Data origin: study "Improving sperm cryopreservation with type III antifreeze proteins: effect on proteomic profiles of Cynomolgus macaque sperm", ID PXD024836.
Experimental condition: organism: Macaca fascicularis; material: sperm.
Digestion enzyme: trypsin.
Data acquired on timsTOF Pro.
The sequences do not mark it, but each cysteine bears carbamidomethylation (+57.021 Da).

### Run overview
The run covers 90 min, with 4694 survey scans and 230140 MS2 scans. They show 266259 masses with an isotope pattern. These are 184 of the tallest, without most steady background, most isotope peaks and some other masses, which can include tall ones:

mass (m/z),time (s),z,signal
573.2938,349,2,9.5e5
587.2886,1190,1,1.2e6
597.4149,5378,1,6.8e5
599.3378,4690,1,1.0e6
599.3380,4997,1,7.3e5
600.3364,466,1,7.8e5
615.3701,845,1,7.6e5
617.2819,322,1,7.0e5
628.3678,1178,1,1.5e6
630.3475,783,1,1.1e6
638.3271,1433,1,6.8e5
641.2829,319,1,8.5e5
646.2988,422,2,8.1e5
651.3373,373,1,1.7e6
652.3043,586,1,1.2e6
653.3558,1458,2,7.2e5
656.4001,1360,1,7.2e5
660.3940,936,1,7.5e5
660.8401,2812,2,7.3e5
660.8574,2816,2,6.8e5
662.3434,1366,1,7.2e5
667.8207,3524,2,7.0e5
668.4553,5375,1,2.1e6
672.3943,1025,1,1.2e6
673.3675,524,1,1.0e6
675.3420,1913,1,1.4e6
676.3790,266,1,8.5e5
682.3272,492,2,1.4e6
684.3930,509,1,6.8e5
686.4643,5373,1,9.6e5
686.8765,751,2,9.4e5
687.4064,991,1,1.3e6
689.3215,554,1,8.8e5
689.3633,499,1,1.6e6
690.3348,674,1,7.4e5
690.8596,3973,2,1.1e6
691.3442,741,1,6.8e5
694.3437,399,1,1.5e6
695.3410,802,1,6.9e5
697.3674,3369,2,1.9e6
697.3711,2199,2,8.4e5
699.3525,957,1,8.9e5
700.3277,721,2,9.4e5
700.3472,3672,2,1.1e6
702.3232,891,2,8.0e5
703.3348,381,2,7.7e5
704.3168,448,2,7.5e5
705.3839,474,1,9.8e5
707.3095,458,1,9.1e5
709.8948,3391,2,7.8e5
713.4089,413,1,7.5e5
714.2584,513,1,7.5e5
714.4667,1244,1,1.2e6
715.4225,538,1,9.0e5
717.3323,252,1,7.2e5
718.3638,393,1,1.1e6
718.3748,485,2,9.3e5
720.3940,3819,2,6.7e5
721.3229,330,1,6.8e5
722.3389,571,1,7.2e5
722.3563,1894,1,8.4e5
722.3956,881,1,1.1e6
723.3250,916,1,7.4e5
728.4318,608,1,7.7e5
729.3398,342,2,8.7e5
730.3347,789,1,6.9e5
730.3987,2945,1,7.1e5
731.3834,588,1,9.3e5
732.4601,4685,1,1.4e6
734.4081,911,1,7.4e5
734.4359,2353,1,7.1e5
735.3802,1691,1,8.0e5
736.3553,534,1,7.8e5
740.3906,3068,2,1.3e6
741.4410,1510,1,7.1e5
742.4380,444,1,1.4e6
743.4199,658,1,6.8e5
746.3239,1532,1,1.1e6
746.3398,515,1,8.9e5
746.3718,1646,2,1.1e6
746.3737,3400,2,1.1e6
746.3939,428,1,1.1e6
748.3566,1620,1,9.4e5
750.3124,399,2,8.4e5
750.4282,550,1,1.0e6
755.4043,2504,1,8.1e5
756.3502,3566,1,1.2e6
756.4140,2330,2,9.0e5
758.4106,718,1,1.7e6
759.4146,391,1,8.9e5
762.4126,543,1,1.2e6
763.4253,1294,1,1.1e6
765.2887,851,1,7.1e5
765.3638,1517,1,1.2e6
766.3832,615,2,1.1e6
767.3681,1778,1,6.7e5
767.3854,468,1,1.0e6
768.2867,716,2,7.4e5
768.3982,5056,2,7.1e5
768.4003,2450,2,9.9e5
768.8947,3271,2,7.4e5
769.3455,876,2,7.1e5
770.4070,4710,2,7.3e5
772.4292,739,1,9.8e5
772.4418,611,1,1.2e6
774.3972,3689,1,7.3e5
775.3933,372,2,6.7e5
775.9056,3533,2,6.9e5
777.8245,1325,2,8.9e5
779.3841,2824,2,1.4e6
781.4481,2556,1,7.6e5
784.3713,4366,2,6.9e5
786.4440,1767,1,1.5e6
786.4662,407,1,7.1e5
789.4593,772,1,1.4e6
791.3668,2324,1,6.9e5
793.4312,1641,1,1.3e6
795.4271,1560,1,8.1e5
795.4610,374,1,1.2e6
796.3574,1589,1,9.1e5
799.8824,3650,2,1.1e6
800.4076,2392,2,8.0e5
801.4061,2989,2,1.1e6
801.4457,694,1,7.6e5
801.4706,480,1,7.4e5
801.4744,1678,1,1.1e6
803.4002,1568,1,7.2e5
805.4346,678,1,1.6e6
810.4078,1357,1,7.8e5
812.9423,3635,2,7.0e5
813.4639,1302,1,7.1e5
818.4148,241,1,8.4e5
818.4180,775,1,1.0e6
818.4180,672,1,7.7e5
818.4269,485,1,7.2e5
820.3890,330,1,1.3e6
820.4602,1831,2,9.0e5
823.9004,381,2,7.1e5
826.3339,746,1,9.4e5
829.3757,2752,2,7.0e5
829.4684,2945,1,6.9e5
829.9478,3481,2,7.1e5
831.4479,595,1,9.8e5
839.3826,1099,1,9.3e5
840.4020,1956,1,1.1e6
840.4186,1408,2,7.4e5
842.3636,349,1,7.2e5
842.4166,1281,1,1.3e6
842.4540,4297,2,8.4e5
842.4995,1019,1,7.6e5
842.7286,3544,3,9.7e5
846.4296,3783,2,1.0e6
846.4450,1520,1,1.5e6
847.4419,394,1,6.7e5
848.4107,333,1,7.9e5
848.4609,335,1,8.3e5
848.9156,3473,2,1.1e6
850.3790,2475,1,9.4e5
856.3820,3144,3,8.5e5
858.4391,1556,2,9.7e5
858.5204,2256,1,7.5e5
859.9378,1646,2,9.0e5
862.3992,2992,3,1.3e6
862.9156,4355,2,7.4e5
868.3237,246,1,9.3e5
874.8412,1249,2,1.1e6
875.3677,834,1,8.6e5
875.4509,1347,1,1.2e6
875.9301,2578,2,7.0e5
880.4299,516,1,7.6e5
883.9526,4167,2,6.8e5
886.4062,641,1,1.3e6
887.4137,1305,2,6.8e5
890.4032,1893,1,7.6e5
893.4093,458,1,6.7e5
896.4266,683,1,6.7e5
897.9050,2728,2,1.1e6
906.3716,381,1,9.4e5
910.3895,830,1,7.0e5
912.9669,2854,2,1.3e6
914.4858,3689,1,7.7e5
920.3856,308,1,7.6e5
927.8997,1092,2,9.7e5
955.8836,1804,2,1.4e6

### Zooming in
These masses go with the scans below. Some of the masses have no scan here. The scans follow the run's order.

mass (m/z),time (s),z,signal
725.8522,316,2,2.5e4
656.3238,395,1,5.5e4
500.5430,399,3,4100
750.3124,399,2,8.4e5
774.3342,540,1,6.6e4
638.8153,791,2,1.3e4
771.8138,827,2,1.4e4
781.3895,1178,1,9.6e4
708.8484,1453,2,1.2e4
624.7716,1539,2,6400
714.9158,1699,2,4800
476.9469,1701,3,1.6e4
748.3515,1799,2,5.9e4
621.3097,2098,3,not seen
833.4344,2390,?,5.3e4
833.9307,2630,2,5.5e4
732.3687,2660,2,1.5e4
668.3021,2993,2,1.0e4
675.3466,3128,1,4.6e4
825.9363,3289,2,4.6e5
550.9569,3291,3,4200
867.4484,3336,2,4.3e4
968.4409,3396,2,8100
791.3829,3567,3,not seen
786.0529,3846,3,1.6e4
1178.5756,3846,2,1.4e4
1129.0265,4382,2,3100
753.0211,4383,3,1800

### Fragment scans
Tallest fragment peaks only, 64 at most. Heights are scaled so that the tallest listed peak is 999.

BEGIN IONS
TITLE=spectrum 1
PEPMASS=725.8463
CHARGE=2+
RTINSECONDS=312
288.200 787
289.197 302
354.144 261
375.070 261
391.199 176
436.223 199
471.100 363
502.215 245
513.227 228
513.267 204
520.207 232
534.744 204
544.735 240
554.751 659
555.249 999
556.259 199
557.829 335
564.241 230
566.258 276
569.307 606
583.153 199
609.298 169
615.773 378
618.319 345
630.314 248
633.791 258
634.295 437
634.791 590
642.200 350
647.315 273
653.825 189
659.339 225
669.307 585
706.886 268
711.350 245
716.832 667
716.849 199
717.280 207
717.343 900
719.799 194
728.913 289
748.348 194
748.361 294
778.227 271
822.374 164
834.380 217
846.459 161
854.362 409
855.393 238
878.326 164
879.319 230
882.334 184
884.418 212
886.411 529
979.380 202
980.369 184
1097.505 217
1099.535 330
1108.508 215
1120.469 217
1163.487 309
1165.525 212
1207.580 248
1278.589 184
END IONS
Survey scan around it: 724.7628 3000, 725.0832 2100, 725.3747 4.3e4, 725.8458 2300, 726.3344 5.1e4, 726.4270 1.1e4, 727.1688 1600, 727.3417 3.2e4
Possible peptides:
  IATGHSHESQDLR (99%)
Annotation: y2 +LR (288.200) | y5 +SQD (618.319) | y7 +HE (884.418) | y9 +HS (1108.508) | y9^2 (554.751) | y10 +G (1165.525) | y11^2 +T (633.791) | y12^2 +A (669.307) | b11 (1163.487) | y4-H2O (513.267) | parent-H2O^2 (716.849) | parent-NH3^2 (717.343)

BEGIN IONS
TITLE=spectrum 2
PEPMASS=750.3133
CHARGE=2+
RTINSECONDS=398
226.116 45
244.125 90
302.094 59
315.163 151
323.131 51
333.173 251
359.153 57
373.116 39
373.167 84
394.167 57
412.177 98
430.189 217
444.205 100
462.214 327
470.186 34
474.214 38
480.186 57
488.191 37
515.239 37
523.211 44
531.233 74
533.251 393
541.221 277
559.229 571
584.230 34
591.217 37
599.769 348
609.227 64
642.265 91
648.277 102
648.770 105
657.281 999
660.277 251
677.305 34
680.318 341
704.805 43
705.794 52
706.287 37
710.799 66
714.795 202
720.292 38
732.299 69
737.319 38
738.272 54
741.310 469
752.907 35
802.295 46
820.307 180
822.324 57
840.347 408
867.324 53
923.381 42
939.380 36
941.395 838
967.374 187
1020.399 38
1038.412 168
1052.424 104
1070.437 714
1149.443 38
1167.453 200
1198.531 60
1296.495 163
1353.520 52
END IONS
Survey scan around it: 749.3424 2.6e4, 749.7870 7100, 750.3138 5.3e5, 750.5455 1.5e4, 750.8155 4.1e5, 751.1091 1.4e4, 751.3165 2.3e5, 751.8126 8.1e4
Possible peptides:
  ADDKETCFAEEGK (99%)
Annotation: y3 +EGK (333.173) | y4 +E (462.214) | y5 +A (533.251) | y6 +F (680.318) | y7 +C (840.347) | y8 +T (941.395) | y9 +E (1070.437) | y10 +K (1198.531) | y10^2 (599.769) | y11^2 +D (657.281) | y12^2 +D (714.795) | b3 +ADD (302.094) | b4 +K (430.189) | b5 +E (559.229) | b6 +T (660.277) | b7 +C (820.307) | b8 +F (967.374) | b9 +A (1038.412) | b10 +E (1167.453) | b10^2 (584.230) | b11 +E (1296.495) | b12 +G (1353.520) | y3-H2O (315.163) | y4-H2O (444.205) | y5-H2O (515.239) | y8-H2O (923.381) | y9-H2O (1052.424) | y11-H2O^2 (648.277) | y11-NH3^2 (648.770) | y12-H2O^2 (705.794) | y12-NH3^2 (706.287) | b4-H2O (412.177) | b5-H2O (541.221) | b6-H2O (642.265) | b7-H2O (802.295) | b9-H2O (1020.399) | b10-H2O (1149.443) | a5 (531.233) | a8 (939.380) | parent-H2O^2 (741.310) | int. DK (244.125) | int. DDK (359.153) | int. DKE (373.167) | int. DKET (474.214) | int. TCFA (480.186) | int. DDKE (488.191)

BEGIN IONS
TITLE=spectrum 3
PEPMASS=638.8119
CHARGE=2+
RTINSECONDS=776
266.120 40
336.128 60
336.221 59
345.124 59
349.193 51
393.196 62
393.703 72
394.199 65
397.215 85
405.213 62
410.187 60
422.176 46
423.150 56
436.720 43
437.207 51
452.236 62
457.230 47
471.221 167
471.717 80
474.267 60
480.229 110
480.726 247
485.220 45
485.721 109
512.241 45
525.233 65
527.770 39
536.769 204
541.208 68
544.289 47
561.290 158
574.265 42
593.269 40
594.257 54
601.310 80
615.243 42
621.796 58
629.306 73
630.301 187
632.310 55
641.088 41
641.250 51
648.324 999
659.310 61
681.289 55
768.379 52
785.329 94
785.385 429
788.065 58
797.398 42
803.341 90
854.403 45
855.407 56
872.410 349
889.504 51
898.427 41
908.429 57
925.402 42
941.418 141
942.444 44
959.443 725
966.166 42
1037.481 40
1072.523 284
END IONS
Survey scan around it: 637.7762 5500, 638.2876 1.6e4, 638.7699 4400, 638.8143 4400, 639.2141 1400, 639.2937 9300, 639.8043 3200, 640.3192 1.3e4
Possible peptides:
  GFLSSHSSEGLR (99%)
Annotation: y4 (474.267) | y5 +S (561.290) | y6 +S (648.324) | y7 +H (785.385) | y7^2 (393.196) | y8 +S (872.410) | y8^2 (436.720) | y9 +S (959.443) | y9^2 (480.229) | y10 +L (1072.523) | y10^2 (536.769) | b4 (405.213) | b6 +SH (629.306) | y4-NH3 (457.230) | y7-NH3 (768.379) | y8-H2O (854.403) | y8-NH3 (855.407) | y9-NH3 (942.444) | y9-H2O^2 (471.221) | y9-NH3^2 (471.717) | y10-H2O^2 (527.770) | y11-H2O^2 (601.310) | parent-NH3^2 (630.301)

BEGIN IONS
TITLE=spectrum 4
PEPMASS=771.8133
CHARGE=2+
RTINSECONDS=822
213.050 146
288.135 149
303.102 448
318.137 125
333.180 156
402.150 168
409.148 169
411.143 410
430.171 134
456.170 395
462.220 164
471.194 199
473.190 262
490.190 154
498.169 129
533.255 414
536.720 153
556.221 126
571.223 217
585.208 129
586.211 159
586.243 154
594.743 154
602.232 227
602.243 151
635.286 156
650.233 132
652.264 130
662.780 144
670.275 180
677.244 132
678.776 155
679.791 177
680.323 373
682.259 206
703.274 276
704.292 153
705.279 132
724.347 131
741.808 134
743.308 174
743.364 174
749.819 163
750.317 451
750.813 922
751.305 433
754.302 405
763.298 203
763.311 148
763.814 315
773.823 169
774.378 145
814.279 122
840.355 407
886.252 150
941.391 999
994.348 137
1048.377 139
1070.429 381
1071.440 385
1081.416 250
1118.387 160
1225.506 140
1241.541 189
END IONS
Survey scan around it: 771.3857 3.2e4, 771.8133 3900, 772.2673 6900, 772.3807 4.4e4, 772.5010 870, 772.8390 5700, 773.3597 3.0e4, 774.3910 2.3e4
Relative to scan 2, this peptide measures about 43.00 Da heavier. Shared peaks include scan 2's y3, y4, y5, y6, y7, y8 and y9. Shifted by that mass: scan 2's b4 to 473.190, b5 to 602.243, b9 to 1081.416, y10 to 1241.541.
Possible peptides:
  ADDK[Carbamyl]ETCFAEEGK (90%)
Annotation: y3 +EGK (333.180) | y4 +E (462.220) | y5 +A (533.255) | y6 +F (680.323) | y7 +C (840.355) | y8 +T (941.391) | y9 +E (1070.429) | y10 +K[Carbamyl] (1241.541) | b4 (473.190) | b5 +E (602.243) | b9 (1081.416) | y11-NH3^2 (670.275) | b4-NH3 (456.170) | b5-NH3 (585.208) | parent-NH3^2 (763.311) | y9 isotope (1071.440)

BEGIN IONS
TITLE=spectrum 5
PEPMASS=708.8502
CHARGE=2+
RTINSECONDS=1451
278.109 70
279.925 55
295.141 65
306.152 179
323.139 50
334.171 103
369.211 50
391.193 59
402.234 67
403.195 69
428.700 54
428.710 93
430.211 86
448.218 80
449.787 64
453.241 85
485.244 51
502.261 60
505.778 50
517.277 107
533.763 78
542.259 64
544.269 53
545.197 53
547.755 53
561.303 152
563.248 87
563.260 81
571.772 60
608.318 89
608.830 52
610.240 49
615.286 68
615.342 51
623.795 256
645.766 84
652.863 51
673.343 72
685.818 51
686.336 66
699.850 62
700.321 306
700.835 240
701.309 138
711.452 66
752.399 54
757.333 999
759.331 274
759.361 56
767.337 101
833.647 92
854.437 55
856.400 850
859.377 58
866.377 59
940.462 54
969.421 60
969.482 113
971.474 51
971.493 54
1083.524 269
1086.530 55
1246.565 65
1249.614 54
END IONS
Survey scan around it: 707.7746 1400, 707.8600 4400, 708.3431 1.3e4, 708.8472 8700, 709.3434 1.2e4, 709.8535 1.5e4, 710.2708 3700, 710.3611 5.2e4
Possible peptides:
  GLYNLVGHQEMR (99%)
Annotation: y2 +MR (306.152) | y4 +QE (563.260) | y5 +H (700.321) | y6 +G (757.333) | y7 +V (856.400) | y7^2 (428.710) | y8 +L (969.482) | y8^2 (485.244) | y9 +N (1083.524) | y9^2 (542.259) | y10 +Y (1246.565) | y10^2 (623.795) | b3 +GLY (334.171) | b4 +N (448.218) | b5 +L (561.303) | b8 +VGH (854.437) | y9-NH3^2 (533.763) | y10-NH3^2 (615.286) | b4-H2O (430.211) | b5-NH3 (544.269) | b10-NH3^2 (547.755) | parent-H2O^2 (699.850) | int. YN (278.109) | int. LYN (391.193)

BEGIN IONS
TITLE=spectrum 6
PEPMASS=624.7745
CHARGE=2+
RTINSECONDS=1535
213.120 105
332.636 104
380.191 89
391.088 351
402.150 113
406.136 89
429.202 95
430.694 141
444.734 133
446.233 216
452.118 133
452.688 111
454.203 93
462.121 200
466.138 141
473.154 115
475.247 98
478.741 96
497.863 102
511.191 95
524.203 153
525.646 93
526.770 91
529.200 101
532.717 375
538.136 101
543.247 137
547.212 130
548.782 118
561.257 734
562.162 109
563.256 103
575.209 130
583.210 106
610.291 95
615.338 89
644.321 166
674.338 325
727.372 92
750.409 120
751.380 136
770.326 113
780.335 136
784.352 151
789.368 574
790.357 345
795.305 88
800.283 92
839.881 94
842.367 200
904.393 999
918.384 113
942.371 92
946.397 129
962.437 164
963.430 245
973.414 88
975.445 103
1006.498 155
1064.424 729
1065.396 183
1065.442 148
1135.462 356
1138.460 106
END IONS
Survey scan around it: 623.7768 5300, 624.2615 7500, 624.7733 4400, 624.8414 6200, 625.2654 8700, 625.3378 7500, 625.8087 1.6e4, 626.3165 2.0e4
Possible peptides:
  LACDDLDEAAR (99%)
Annotation: y4 (446.233) | y5 +D (561.257) | y6 +L (674.338) | y7 +D (789.368) | y8 +D (904.393) | y9 +C (1064.424) | y9^2 (532.717) | y10 +A (1135.462) | b5 (575.209) | y4-NH3 (429.202) | y5-H2O (543.247) | y9-NH3^2 (524.203) | a5 (547.212) | int. CDD (391.088)

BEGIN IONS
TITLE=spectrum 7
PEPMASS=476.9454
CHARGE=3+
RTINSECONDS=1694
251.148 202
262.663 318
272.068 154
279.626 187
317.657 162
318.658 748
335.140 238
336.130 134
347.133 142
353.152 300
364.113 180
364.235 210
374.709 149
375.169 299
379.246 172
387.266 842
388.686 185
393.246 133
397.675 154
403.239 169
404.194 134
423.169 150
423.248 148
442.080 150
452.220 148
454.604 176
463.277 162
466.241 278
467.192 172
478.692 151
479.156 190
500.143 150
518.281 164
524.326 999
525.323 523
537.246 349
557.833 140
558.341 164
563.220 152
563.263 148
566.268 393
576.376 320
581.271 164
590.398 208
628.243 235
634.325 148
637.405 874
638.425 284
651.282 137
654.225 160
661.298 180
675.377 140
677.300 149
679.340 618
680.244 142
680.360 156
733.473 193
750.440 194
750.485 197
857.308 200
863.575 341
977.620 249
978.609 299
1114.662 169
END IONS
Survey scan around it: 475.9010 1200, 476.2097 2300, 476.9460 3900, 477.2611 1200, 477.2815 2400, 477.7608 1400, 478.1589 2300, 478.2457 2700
Possible peptides:
  VNTHNLLIHLVR (90%)
  VNTHNILIHLVR (5%)
I/L variants: identical fragment masses.
Annotation, assuming the first: y3 +LVR (387.266) | y4 +H (524.326) | y4^2 (262.663) | y5 +I (637.405) | y6 +L (750.485) | y7 +L (863.575) | y8 +N (977.620) | y9 +H (1114.662) | y9^2 (557.833) | b4 (452.220) | b5 +N (566.268) | b6 +L (679.340) | y6-NH3 (733.473) | int. NTH-H2O (335.140) | int. NTH (353.152) | int. NTHN (467.192)

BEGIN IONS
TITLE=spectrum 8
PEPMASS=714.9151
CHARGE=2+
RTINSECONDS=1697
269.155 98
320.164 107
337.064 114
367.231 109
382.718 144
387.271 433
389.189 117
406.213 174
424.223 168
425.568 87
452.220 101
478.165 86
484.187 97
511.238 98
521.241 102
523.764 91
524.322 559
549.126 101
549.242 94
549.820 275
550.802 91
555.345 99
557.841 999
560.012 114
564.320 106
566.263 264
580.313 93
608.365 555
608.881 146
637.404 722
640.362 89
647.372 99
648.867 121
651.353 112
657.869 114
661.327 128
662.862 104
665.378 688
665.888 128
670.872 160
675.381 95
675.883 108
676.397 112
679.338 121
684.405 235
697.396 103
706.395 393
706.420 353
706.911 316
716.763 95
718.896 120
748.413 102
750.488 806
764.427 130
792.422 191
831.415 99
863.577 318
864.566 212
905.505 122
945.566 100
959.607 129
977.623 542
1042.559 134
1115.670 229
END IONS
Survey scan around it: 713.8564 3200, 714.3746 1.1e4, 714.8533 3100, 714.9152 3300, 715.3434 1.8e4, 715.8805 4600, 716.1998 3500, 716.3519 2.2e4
The same neutral mass as scan 7, in a different charge state and at about the same time. Shared peaks include scan 7's b6, y3, y4, y5, y6, y7, y8 and y9^2.
Possible peptides:
  VNTHNLLIHLVR (90%)
  VNTHNILIHLVR (5%)
I/L variants: identical fragment masses.
Annotation, assuming the first: y3 +LVR (387.271) | y4 +H (524.322) | y5 +I (637.404) | y6 +L (750.488) | y7 +L (863.577) | y8 +N (977.623) | y9^2 +H (557.841) | y10^2 +T (608.365) | y11^2 +N (665.378) | b4 (452.220) | b5 +N (566.263) | b6 +L (679.338) | b7 +L (792.422) | b8 +I (905.505) | b9 +H (1042.559) | y6-NH3^2 (367.231) | b5-NH3 (549.242) | b6-H2O (661.327) | a4 (424.223) | a6 (651.353) | a7 (764.427) | parent-NH3^2 (706.420)

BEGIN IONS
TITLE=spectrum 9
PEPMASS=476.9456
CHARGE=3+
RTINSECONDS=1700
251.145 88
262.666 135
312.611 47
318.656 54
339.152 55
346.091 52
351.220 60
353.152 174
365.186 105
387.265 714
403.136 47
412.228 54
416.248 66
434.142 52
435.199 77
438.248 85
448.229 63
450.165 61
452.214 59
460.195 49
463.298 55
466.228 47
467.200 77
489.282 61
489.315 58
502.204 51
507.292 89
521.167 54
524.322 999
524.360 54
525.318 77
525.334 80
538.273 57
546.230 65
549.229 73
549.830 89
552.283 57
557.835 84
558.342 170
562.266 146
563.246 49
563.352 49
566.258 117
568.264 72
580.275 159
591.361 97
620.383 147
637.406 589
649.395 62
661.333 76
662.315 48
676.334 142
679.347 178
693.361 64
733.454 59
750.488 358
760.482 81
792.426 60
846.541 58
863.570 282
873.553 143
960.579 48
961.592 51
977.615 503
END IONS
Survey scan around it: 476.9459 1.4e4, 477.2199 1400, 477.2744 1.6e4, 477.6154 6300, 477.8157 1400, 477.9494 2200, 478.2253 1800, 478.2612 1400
The same precursor as scan 7 and at about the same time. The peaks in common include scan 7's y3, y4, y4^2, y5, y6, y7, y8 and y9^2.
Possible peptides:
  VNTHNLLIHLVR (90%)
  VNTHNILIHLVR (5%)
I/L variants: identical fragment masses.
Annotation, assuming the first: y3 +LVR (387.265) | y4 +H (524.322) | y4^2 (262.666) | y5 +I (637.406) | y6 +L (750.488) | y7 +L (863.570) | y8 +N (977.615) | y8^2 (489.315) | y9^2 +H (557.835) | b4 (452.214) | b5 +N (566.258) | b6 +L (679.347) | b7 +L (792.426) | y4-NH3 (507.292) | y5-NH3 (620.383) | y6-NH3 (733.454) | y7-NH3 (846.541) | y8-NH3 (960.579) | b4-NH3 (435.199) | b5-NH3 (549.229) | b6-H2O (661.333) | b6-NH3 (662.315) | int. IH (251.145) | int. NTH (353.152) | int. HNL (365.186) | int. IHLV (463.298)

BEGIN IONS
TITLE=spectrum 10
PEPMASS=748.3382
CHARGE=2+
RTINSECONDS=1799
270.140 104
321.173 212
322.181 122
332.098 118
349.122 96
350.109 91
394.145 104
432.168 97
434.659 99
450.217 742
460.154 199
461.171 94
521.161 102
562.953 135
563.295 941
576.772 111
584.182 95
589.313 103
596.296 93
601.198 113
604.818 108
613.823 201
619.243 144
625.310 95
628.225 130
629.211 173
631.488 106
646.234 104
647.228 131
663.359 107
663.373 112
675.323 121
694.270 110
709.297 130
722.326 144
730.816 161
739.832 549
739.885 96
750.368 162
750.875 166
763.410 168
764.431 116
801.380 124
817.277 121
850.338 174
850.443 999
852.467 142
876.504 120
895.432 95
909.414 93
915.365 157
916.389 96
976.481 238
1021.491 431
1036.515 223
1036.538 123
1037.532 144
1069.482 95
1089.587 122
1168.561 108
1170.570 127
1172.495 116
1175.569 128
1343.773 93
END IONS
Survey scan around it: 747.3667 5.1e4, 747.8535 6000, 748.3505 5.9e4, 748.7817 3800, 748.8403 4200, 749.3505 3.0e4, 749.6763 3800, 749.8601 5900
Possible peptides:
  CGNQWSTVLESSK (99%)
Annotation: y3 +SSK (321.173) | y4 +E (450.217) | y5 +L (563.295) | y7 +TV (763.410) | y8 +S (850.443) | y9 +W (1036.515) | b3 +CGN (332.098) | b4 +Q (460.154) | b5 +W (646.234) | b5-H2O (628.225) | b5-NH3 (629.211) | b7-NH3 (817.277) | b8-H2O (915.365) | parent-NH3^2 (739.832)

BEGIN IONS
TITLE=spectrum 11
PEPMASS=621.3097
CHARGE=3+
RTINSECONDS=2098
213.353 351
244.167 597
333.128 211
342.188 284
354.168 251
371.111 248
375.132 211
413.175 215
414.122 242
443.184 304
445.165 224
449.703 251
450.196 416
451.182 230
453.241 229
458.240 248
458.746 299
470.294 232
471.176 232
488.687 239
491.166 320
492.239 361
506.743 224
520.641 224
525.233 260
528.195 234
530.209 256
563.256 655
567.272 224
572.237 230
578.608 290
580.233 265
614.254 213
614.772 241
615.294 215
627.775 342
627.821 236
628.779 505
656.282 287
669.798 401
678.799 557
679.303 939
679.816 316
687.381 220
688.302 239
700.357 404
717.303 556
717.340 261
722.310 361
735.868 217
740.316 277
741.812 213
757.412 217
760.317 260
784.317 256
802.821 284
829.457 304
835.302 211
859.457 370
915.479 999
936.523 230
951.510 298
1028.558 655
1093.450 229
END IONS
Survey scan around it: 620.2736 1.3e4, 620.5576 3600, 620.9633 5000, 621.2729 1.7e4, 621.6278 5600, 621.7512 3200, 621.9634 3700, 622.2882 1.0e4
Possible peptides:
  IYDAQNELSAATHLTSK (90%)
Annotation: y7 (757.412) | y9 +SA (915.479) | y9^2 (458.240) | y10 +L (1028.558) | y13^2 +QNE (700.357) | y14^2 +A (735.868) | y12-NH3^2 (627.821) | parent-H2O^3 (615.294)

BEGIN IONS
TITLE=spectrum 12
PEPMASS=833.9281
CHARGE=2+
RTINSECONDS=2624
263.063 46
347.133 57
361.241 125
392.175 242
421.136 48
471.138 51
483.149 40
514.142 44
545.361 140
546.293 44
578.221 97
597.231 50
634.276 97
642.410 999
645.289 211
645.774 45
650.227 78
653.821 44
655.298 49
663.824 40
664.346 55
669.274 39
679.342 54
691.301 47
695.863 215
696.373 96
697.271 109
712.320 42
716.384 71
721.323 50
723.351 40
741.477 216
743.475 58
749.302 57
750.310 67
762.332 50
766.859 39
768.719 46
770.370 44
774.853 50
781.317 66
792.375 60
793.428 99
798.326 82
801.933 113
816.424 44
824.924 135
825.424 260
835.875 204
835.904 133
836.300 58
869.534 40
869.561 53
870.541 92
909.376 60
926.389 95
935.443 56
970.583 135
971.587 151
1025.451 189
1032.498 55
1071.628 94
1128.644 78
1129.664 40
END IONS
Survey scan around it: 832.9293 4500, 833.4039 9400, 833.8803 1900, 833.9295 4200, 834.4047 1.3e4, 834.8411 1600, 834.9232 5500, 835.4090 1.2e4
Possible peptides:
  YLDM[Oxidation]GTTQVPLATLK (99%)
Annotation: y3 +TLK (361.241) | y5 +LA (545.361) | y6 +P (642.410) | y7 +V (741.477) | y8 +Q (869.534) | y9 +T (970.583) | y10 +T (1071.628) | y11 +G (1128.644) | y13^2 +DM[Oxidation] (695.863) | b3 +YLD (392.175) | b6 +M[Oxidation]GT (697.271) | b7 +T (798.326) | b8 +Q (926.389) | b9 +V (1025.451) | b5-H2O (578.221) | parent-CH4SO^2 (801.933) | parent-H2O^2 (824.924) | parent-NH3^2 (825.424) | int. DM[Oxidation]GT (421.136) | y9 isotope (971.587)

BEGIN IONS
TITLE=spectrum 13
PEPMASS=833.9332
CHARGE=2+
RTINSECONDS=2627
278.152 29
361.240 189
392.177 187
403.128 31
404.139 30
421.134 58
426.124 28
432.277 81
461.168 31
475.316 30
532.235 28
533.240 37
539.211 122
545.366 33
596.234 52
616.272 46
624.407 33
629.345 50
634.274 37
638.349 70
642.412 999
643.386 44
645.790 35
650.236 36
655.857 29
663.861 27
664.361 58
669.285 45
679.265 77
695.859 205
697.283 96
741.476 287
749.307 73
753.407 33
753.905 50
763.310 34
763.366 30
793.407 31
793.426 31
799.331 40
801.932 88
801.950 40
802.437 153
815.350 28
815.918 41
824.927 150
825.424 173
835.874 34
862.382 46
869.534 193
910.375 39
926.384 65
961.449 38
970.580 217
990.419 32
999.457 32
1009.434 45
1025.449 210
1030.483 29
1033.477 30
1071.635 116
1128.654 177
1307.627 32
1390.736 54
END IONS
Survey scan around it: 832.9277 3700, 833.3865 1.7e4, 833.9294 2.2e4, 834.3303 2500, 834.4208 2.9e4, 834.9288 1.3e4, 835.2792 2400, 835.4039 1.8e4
The same precursor as scan 12 and at about the same time. The peaks in common include that scan's y5, y6, y7, y8, y9, y10, y11 and y13^2.
Possible peptides:
  YLDM[Oxidation]GTTQVPLATLK (99%)
Annotation: y3 +TLK (361.240) | y4 +A (432.277) | y5 +L (545.366) | y6 +P (642.412) | y7 +V (741.476) | y8 +Q (869.534) | y9 +T (970.580) | y10 +T (1071.635) | y11 +G (1128.654) | y12^2 +M[Oxidation] (638.349) | y13^2 +D (695.859) | b3 +YLD (392.177) | b4 +M[Oxidation] (539.211) | b5 +G (596.234) | b6 +T (697.283) | b8 +TQ (926.384) | b9 +V (1025.449) | y6-H2O (624.407) | y12-H2O^2 (629.345) | y13-CH4SO^2 (663.861) | b5-CH4SO (532.235) | b6-H2O (679.265) | b8-CH4SO (862.382) | b9-CH4SO (961.449) | a6 (669.285) | parent-CH4SO^2 (801.932) | parent-H2O^2 (824.927) | parent-NH3^2 (825.424) | int. DM[Oxidation]GT (421.134) | parent-CH4SO^2 isotope (802.437)

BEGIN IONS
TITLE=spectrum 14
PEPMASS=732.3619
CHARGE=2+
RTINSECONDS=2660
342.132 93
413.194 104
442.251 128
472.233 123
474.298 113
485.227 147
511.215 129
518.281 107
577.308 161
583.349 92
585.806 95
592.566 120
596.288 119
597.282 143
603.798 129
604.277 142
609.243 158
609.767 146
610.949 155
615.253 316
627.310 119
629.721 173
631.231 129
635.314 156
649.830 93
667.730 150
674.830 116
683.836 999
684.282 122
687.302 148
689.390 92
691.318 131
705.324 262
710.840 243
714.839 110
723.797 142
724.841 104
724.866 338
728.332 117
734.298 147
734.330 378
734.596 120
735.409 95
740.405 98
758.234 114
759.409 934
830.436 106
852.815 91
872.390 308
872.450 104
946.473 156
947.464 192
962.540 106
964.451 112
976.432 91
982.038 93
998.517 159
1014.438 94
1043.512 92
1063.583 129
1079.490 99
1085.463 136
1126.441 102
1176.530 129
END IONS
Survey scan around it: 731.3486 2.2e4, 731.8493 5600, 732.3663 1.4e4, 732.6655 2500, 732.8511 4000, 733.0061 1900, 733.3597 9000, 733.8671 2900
Possible peptides:
  PPPSYYPYPNLR (55%)
Annotation: y6 (759.409) | y10^2 (635.314) | y11^2 +P (683.836) | b6 (705.324) | b10 (1176.530) | y11-H2O^2 (674.830) | b6-H2O (687.302) | int. PSYY (511.215)

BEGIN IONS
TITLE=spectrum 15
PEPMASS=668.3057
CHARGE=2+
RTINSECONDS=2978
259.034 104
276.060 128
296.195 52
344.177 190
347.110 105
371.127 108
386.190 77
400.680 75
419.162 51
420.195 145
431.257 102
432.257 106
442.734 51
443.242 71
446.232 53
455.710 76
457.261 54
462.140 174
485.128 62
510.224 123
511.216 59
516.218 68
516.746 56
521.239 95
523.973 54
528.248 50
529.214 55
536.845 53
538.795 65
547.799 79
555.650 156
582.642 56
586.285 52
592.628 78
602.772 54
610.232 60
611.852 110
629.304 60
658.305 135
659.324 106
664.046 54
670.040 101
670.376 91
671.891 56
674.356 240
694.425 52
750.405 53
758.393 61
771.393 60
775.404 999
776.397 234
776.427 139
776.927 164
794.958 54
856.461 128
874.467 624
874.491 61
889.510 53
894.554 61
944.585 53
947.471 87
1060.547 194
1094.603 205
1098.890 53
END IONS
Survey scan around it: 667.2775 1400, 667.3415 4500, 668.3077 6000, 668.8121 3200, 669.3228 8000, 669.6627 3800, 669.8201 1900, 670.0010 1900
Possible peptides:
  DCWVTGWGNIK (99%)
Annotation: y4 (431.257) | y6 +GW (674.356) | y7 +T (775.404) | y8 +V (874.467) | y9 +W (1060.547) | b2 +DC (276.060) | b3 +W (462.140) | y8-H2O (856.461)

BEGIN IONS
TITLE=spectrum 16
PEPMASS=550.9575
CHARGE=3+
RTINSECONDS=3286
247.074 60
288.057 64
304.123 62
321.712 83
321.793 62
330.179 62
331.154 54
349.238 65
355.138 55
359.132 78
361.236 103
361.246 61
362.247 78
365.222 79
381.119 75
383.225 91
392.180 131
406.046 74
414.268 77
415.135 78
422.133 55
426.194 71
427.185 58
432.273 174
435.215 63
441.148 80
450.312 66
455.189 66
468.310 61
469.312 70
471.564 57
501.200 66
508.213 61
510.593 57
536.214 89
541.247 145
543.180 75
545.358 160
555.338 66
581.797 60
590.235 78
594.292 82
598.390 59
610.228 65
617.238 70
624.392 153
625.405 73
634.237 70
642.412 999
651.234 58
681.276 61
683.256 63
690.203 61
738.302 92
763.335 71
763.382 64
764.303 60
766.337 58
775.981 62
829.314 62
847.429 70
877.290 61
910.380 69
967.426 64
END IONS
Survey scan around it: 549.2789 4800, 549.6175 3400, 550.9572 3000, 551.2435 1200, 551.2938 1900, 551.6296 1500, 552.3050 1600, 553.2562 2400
Relative to scan 12, the neutral mass is about 15.99 Da lighter. Recurring here: that scan's b3, y3, y5 and y6. Moved by the same mass: that scan's b6 to 681.276, b8 to 910.380.
Possible peptides:
  YLDMGTTQVPLATLK (90%)
Annotation: y3 +TLK (361.246) | y4 +A (432.273) | y5 +L (545.358) | y6 +P (642.412) | y6^2 (321.712) | b3 +YLD (392.180) | b6 +MGT (681.276) | b8 +TQ (910.380) | y4-H2O (414.268) | y6-H2O (624.392) | y7-H2O^2 (362.247) | int. PLAT (383.225)

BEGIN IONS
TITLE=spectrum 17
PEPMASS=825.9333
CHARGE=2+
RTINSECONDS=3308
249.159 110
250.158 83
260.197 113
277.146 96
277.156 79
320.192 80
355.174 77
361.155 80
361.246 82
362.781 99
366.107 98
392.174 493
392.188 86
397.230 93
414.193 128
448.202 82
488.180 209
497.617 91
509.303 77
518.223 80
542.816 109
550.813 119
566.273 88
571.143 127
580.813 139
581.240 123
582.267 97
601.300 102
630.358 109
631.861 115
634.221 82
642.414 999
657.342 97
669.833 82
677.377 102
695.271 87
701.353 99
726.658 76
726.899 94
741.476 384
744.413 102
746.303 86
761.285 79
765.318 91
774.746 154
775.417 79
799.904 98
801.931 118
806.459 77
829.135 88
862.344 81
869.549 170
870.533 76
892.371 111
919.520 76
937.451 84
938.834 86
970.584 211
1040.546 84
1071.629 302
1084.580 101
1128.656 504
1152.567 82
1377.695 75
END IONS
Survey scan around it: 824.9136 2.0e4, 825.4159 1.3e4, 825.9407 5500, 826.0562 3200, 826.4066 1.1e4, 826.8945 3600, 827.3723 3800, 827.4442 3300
The same neutral mass as scan 16, in a different charge state and at about the same time. The peaks in common include that scan's b3, y3 and y6.
Possible peptides:
  YLDMGTTQVPLATLK (99%)
Annotation: y2 +LK (260.197) | y3 +T (361.246) | y6 +PLA (642.414) | y7 +V (741.476) | y8 +Q (869.549) | y9 +T (970.584) | y10 +T (1071.629) | y11 +G (1128.656) | y12^2 +M (630.358) | y14^2 +LD (744.413) | b2 +YL (277.156) | b3 +D (392.188) | b8-H2O (892.371) | a2 (249.159)

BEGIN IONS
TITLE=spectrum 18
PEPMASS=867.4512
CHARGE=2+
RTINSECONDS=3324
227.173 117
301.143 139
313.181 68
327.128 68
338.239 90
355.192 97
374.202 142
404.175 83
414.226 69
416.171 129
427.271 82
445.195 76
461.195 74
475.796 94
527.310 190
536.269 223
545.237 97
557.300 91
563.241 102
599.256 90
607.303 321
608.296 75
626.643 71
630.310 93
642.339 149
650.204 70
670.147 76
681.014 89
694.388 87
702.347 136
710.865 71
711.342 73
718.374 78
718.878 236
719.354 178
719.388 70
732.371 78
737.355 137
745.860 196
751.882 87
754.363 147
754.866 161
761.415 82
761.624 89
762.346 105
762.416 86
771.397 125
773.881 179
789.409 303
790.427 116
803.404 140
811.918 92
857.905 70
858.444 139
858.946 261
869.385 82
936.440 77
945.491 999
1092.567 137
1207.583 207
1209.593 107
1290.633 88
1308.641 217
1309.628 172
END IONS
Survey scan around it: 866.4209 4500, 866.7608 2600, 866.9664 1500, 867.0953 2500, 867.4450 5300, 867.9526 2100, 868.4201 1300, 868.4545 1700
Possible peptides:
  LLAQTDFPLQAYEPK (99%)
Annotation: y4 (536.269) | y5 +A (607.303) | y8 +PLQ (945.491) | y9 +F (1092.567) | y10 +D (1207.583) | y11 +T (1308.641) | y13^2 +AQ (754.363) | b2 +LL (227.173) | b5 +AQT (527.310) | b6 +D (642.339) | b7 +F (789.409) | y3-H2O (355.192) | y11-H2O (1290.633) | y13-NH3^2 (745.860) | b7-H2O (771.397) | a7 (761.415) | parent-H2O^2 (858.444) | parent-NH3^2 (858.946) | int. AQTD (416.171) | int. TDFP (461.195) | y13^2 isotope (754.866)

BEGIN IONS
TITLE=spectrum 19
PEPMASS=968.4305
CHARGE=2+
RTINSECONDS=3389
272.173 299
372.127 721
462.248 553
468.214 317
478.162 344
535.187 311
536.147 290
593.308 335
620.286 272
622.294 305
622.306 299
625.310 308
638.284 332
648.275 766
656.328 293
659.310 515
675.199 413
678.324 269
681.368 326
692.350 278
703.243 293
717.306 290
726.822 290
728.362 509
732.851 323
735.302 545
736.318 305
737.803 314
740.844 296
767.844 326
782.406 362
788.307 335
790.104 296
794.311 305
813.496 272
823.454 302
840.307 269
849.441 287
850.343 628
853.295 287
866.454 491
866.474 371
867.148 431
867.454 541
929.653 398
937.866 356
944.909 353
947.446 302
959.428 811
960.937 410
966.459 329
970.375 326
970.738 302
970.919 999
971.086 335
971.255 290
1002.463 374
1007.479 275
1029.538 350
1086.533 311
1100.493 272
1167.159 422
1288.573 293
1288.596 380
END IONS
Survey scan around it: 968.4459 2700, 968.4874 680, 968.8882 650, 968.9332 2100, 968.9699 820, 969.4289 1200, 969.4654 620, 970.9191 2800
Possible peptides:
  GPGCYLSDGYGLAYDLSK (99%)
Annotation: y4 (462.248) | y5 +Y (625.310) | y8 +GLA (866.454) | y9 +Y (1029.538) | y10 +G (1086.533) | y12 +SD (1288.596) | b4 (372.127) | b5 +Y (535.187) | b6 +L (648.275) | b7 +S (735.302) | b8 +D (850.343) | y6-H2O (678.324) | y8-NH3 (849.441) | y13-H2O^2 (692.350) | b7-H2O (717.306) | parent-H2O^2 (959.428) | y8 isotope (867.454)

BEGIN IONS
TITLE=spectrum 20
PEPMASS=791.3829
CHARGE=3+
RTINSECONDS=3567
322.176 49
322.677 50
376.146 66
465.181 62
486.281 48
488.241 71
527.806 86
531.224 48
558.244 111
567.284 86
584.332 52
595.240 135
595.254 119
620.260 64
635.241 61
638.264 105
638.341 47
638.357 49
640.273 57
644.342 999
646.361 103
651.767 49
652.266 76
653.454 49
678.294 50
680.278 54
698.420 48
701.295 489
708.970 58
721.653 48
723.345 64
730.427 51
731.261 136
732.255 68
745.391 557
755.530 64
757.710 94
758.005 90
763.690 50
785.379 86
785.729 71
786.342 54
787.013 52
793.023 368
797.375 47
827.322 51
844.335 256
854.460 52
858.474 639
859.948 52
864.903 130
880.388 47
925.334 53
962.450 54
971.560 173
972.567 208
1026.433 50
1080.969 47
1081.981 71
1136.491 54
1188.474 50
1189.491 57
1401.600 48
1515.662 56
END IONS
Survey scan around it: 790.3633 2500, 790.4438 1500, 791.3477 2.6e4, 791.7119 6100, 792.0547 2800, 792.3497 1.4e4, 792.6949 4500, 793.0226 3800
Possible peptides:
  YM[Oxidation]EYQLTNENVILTPGPAFR (90%)
Annotation: y6 (644.342) | y6^2 (322.677) | y7 +T (745.391) | y8 +L (858.474) | y9 +I (971.560) | y9^2 (486.281) | b5 (731.261) | b9 (1188.474) | b3-CH4SO (376.146) | b6-NH3 (827.322) | parent-H2O^3 (785.379) | y9 isotope (972.567)

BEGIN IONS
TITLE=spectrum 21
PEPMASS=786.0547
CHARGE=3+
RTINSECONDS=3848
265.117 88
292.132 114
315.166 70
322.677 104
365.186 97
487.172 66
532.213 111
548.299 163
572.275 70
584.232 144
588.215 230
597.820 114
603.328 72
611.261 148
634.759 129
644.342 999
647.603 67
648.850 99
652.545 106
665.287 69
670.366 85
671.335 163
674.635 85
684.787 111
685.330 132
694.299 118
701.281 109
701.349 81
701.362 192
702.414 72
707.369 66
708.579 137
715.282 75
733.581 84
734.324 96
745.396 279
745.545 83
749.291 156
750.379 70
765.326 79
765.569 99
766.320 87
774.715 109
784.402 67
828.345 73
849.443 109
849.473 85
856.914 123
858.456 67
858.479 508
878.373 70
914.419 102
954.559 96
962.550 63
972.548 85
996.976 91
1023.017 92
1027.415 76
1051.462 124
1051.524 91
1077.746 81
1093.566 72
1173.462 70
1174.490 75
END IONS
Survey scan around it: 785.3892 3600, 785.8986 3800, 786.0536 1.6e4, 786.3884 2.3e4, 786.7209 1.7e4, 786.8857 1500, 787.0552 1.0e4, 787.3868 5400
Relative to scan 20, this peptide measures about 15.98 Da lighter. The peaks in common include scan 20's y6, y6^2, y7 and y8. Moved by the same mass: scan 20's b5 to 715.282.
Possible peptides:
  YMEYQLTNENVILTPGPAFR (90%)
Annotation: y6 (644.342) | y6^2 (322.677) | y7 +T (745.396) | y8 +L (858.479) | b5 (715.282) | b6 +L (828.345) | y9-NH3 (954.559) | y12-NH3^2 (648.850) | y18-NH3^2 (1023.017)

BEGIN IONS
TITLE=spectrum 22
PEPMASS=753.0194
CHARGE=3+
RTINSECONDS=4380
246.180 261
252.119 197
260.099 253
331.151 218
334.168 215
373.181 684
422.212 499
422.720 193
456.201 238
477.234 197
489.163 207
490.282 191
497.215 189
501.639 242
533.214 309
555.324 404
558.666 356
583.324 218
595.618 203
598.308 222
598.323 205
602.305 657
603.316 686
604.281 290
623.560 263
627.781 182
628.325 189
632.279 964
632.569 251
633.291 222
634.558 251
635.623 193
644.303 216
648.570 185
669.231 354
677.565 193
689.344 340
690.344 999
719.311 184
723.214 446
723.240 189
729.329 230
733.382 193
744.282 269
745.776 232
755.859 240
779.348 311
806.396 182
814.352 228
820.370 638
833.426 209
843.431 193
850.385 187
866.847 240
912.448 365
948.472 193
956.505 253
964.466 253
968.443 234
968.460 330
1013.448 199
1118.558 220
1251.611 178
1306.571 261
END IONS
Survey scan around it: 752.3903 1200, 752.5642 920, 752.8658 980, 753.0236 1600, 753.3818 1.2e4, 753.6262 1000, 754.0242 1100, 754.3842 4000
Possible peptides:
  VCPFQPILYGDFMSPGSDVK (90%)
Annotation: y2 +VK (246.180) | y6 (602.305) | y7 +S (689.344) | y8 +M (820.370) | b2 +VC (260.099) | b5 +PFQ (632.279) | b6 +P (729.329) | b9 +ILY (1118.558) | y14-H2O^2 (755.859) | a5 (604.281)

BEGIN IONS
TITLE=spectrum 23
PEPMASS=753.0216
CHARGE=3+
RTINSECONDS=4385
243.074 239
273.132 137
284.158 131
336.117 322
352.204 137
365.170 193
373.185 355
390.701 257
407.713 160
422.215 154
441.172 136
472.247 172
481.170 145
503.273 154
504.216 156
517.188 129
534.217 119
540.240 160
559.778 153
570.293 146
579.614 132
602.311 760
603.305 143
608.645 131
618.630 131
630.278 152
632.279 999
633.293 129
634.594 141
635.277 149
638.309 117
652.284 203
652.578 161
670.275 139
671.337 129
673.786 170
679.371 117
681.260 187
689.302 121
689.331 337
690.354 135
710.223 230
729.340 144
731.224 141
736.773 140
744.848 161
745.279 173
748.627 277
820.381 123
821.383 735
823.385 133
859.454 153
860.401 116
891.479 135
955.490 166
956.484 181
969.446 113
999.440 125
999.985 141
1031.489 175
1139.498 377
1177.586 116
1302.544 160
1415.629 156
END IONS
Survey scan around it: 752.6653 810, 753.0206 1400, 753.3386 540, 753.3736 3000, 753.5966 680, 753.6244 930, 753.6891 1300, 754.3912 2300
The same precursor as scan 22 and at about the same time. Shared peaks include that scan's b5, b6, y6, y7 and y8.
Possible peptides:
  VCPFQPILYGDFMSPGSDVK (90%)
Annotation: y6 (602.311) | y7 +S (689.331) | y8 +M (820.381) | y11 +GDF (1139.498) | y12 +Y (1302.544) | y13 +L (1415.629) | b4 (504.216) | b5 +Q (632.279) | b6 +P (729.340) | b8 +IL (955.490) | y7-H2O (671.337) | int. YGD (336.117) | int. PFQ (373.185) | int. DFMS (481.170)

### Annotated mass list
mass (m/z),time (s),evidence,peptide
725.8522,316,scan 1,IATGHSHESQDLR
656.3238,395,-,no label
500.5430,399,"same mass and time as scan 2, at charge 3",ADDKETCFAEEGK
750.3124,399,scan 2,ADDKETCFAEEGK
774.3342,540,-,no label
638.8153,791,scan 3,GFLSSHSSEGLR
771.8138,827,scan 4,ADDK[Carbamyl]ETCFAEEGK
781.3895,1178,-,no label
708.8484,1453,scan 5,GLYNLVGHQEMR
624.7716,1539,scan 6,LACDDLDEAAR
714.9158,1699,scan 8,VNTHNLLIHLVR
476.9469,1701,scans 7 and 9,VNTHNLLIHLVR
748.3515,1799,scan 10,CGNQWSTVLESSK
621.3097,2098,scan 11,IYDAQNELSAATHLTSK
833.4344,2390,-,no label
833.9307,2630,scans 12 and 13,YLDM[Oxidation]GTTQVPLATLK
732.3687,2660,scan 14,PPPSYYPYPNLR (uncertain)
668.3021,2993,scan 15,DCWVTGWGNIK
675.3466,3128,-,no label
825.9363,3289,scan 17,YLDMGTTQVPLATLK
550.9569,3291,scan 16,YLDMGTTQVPLATLK
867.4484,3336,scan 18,LLAQTDFPLQAYEPK
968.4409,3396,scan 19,GPGCYLSDGYGLAYDLSK
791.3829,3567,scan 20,YM[Oxidation]EYQLTNENVILTPGPAFR
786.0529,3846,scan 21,YMEYQLTNENVILTPGPAFR
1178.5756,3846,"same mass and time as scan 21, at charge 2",YMEYQLTNENVILTPGPAFR
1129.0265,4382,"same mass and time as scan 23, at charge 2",VCPFQPILYGDFMSPGSDVK
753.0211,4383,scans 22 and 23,VCPFQPILYGDFMSPGSDVK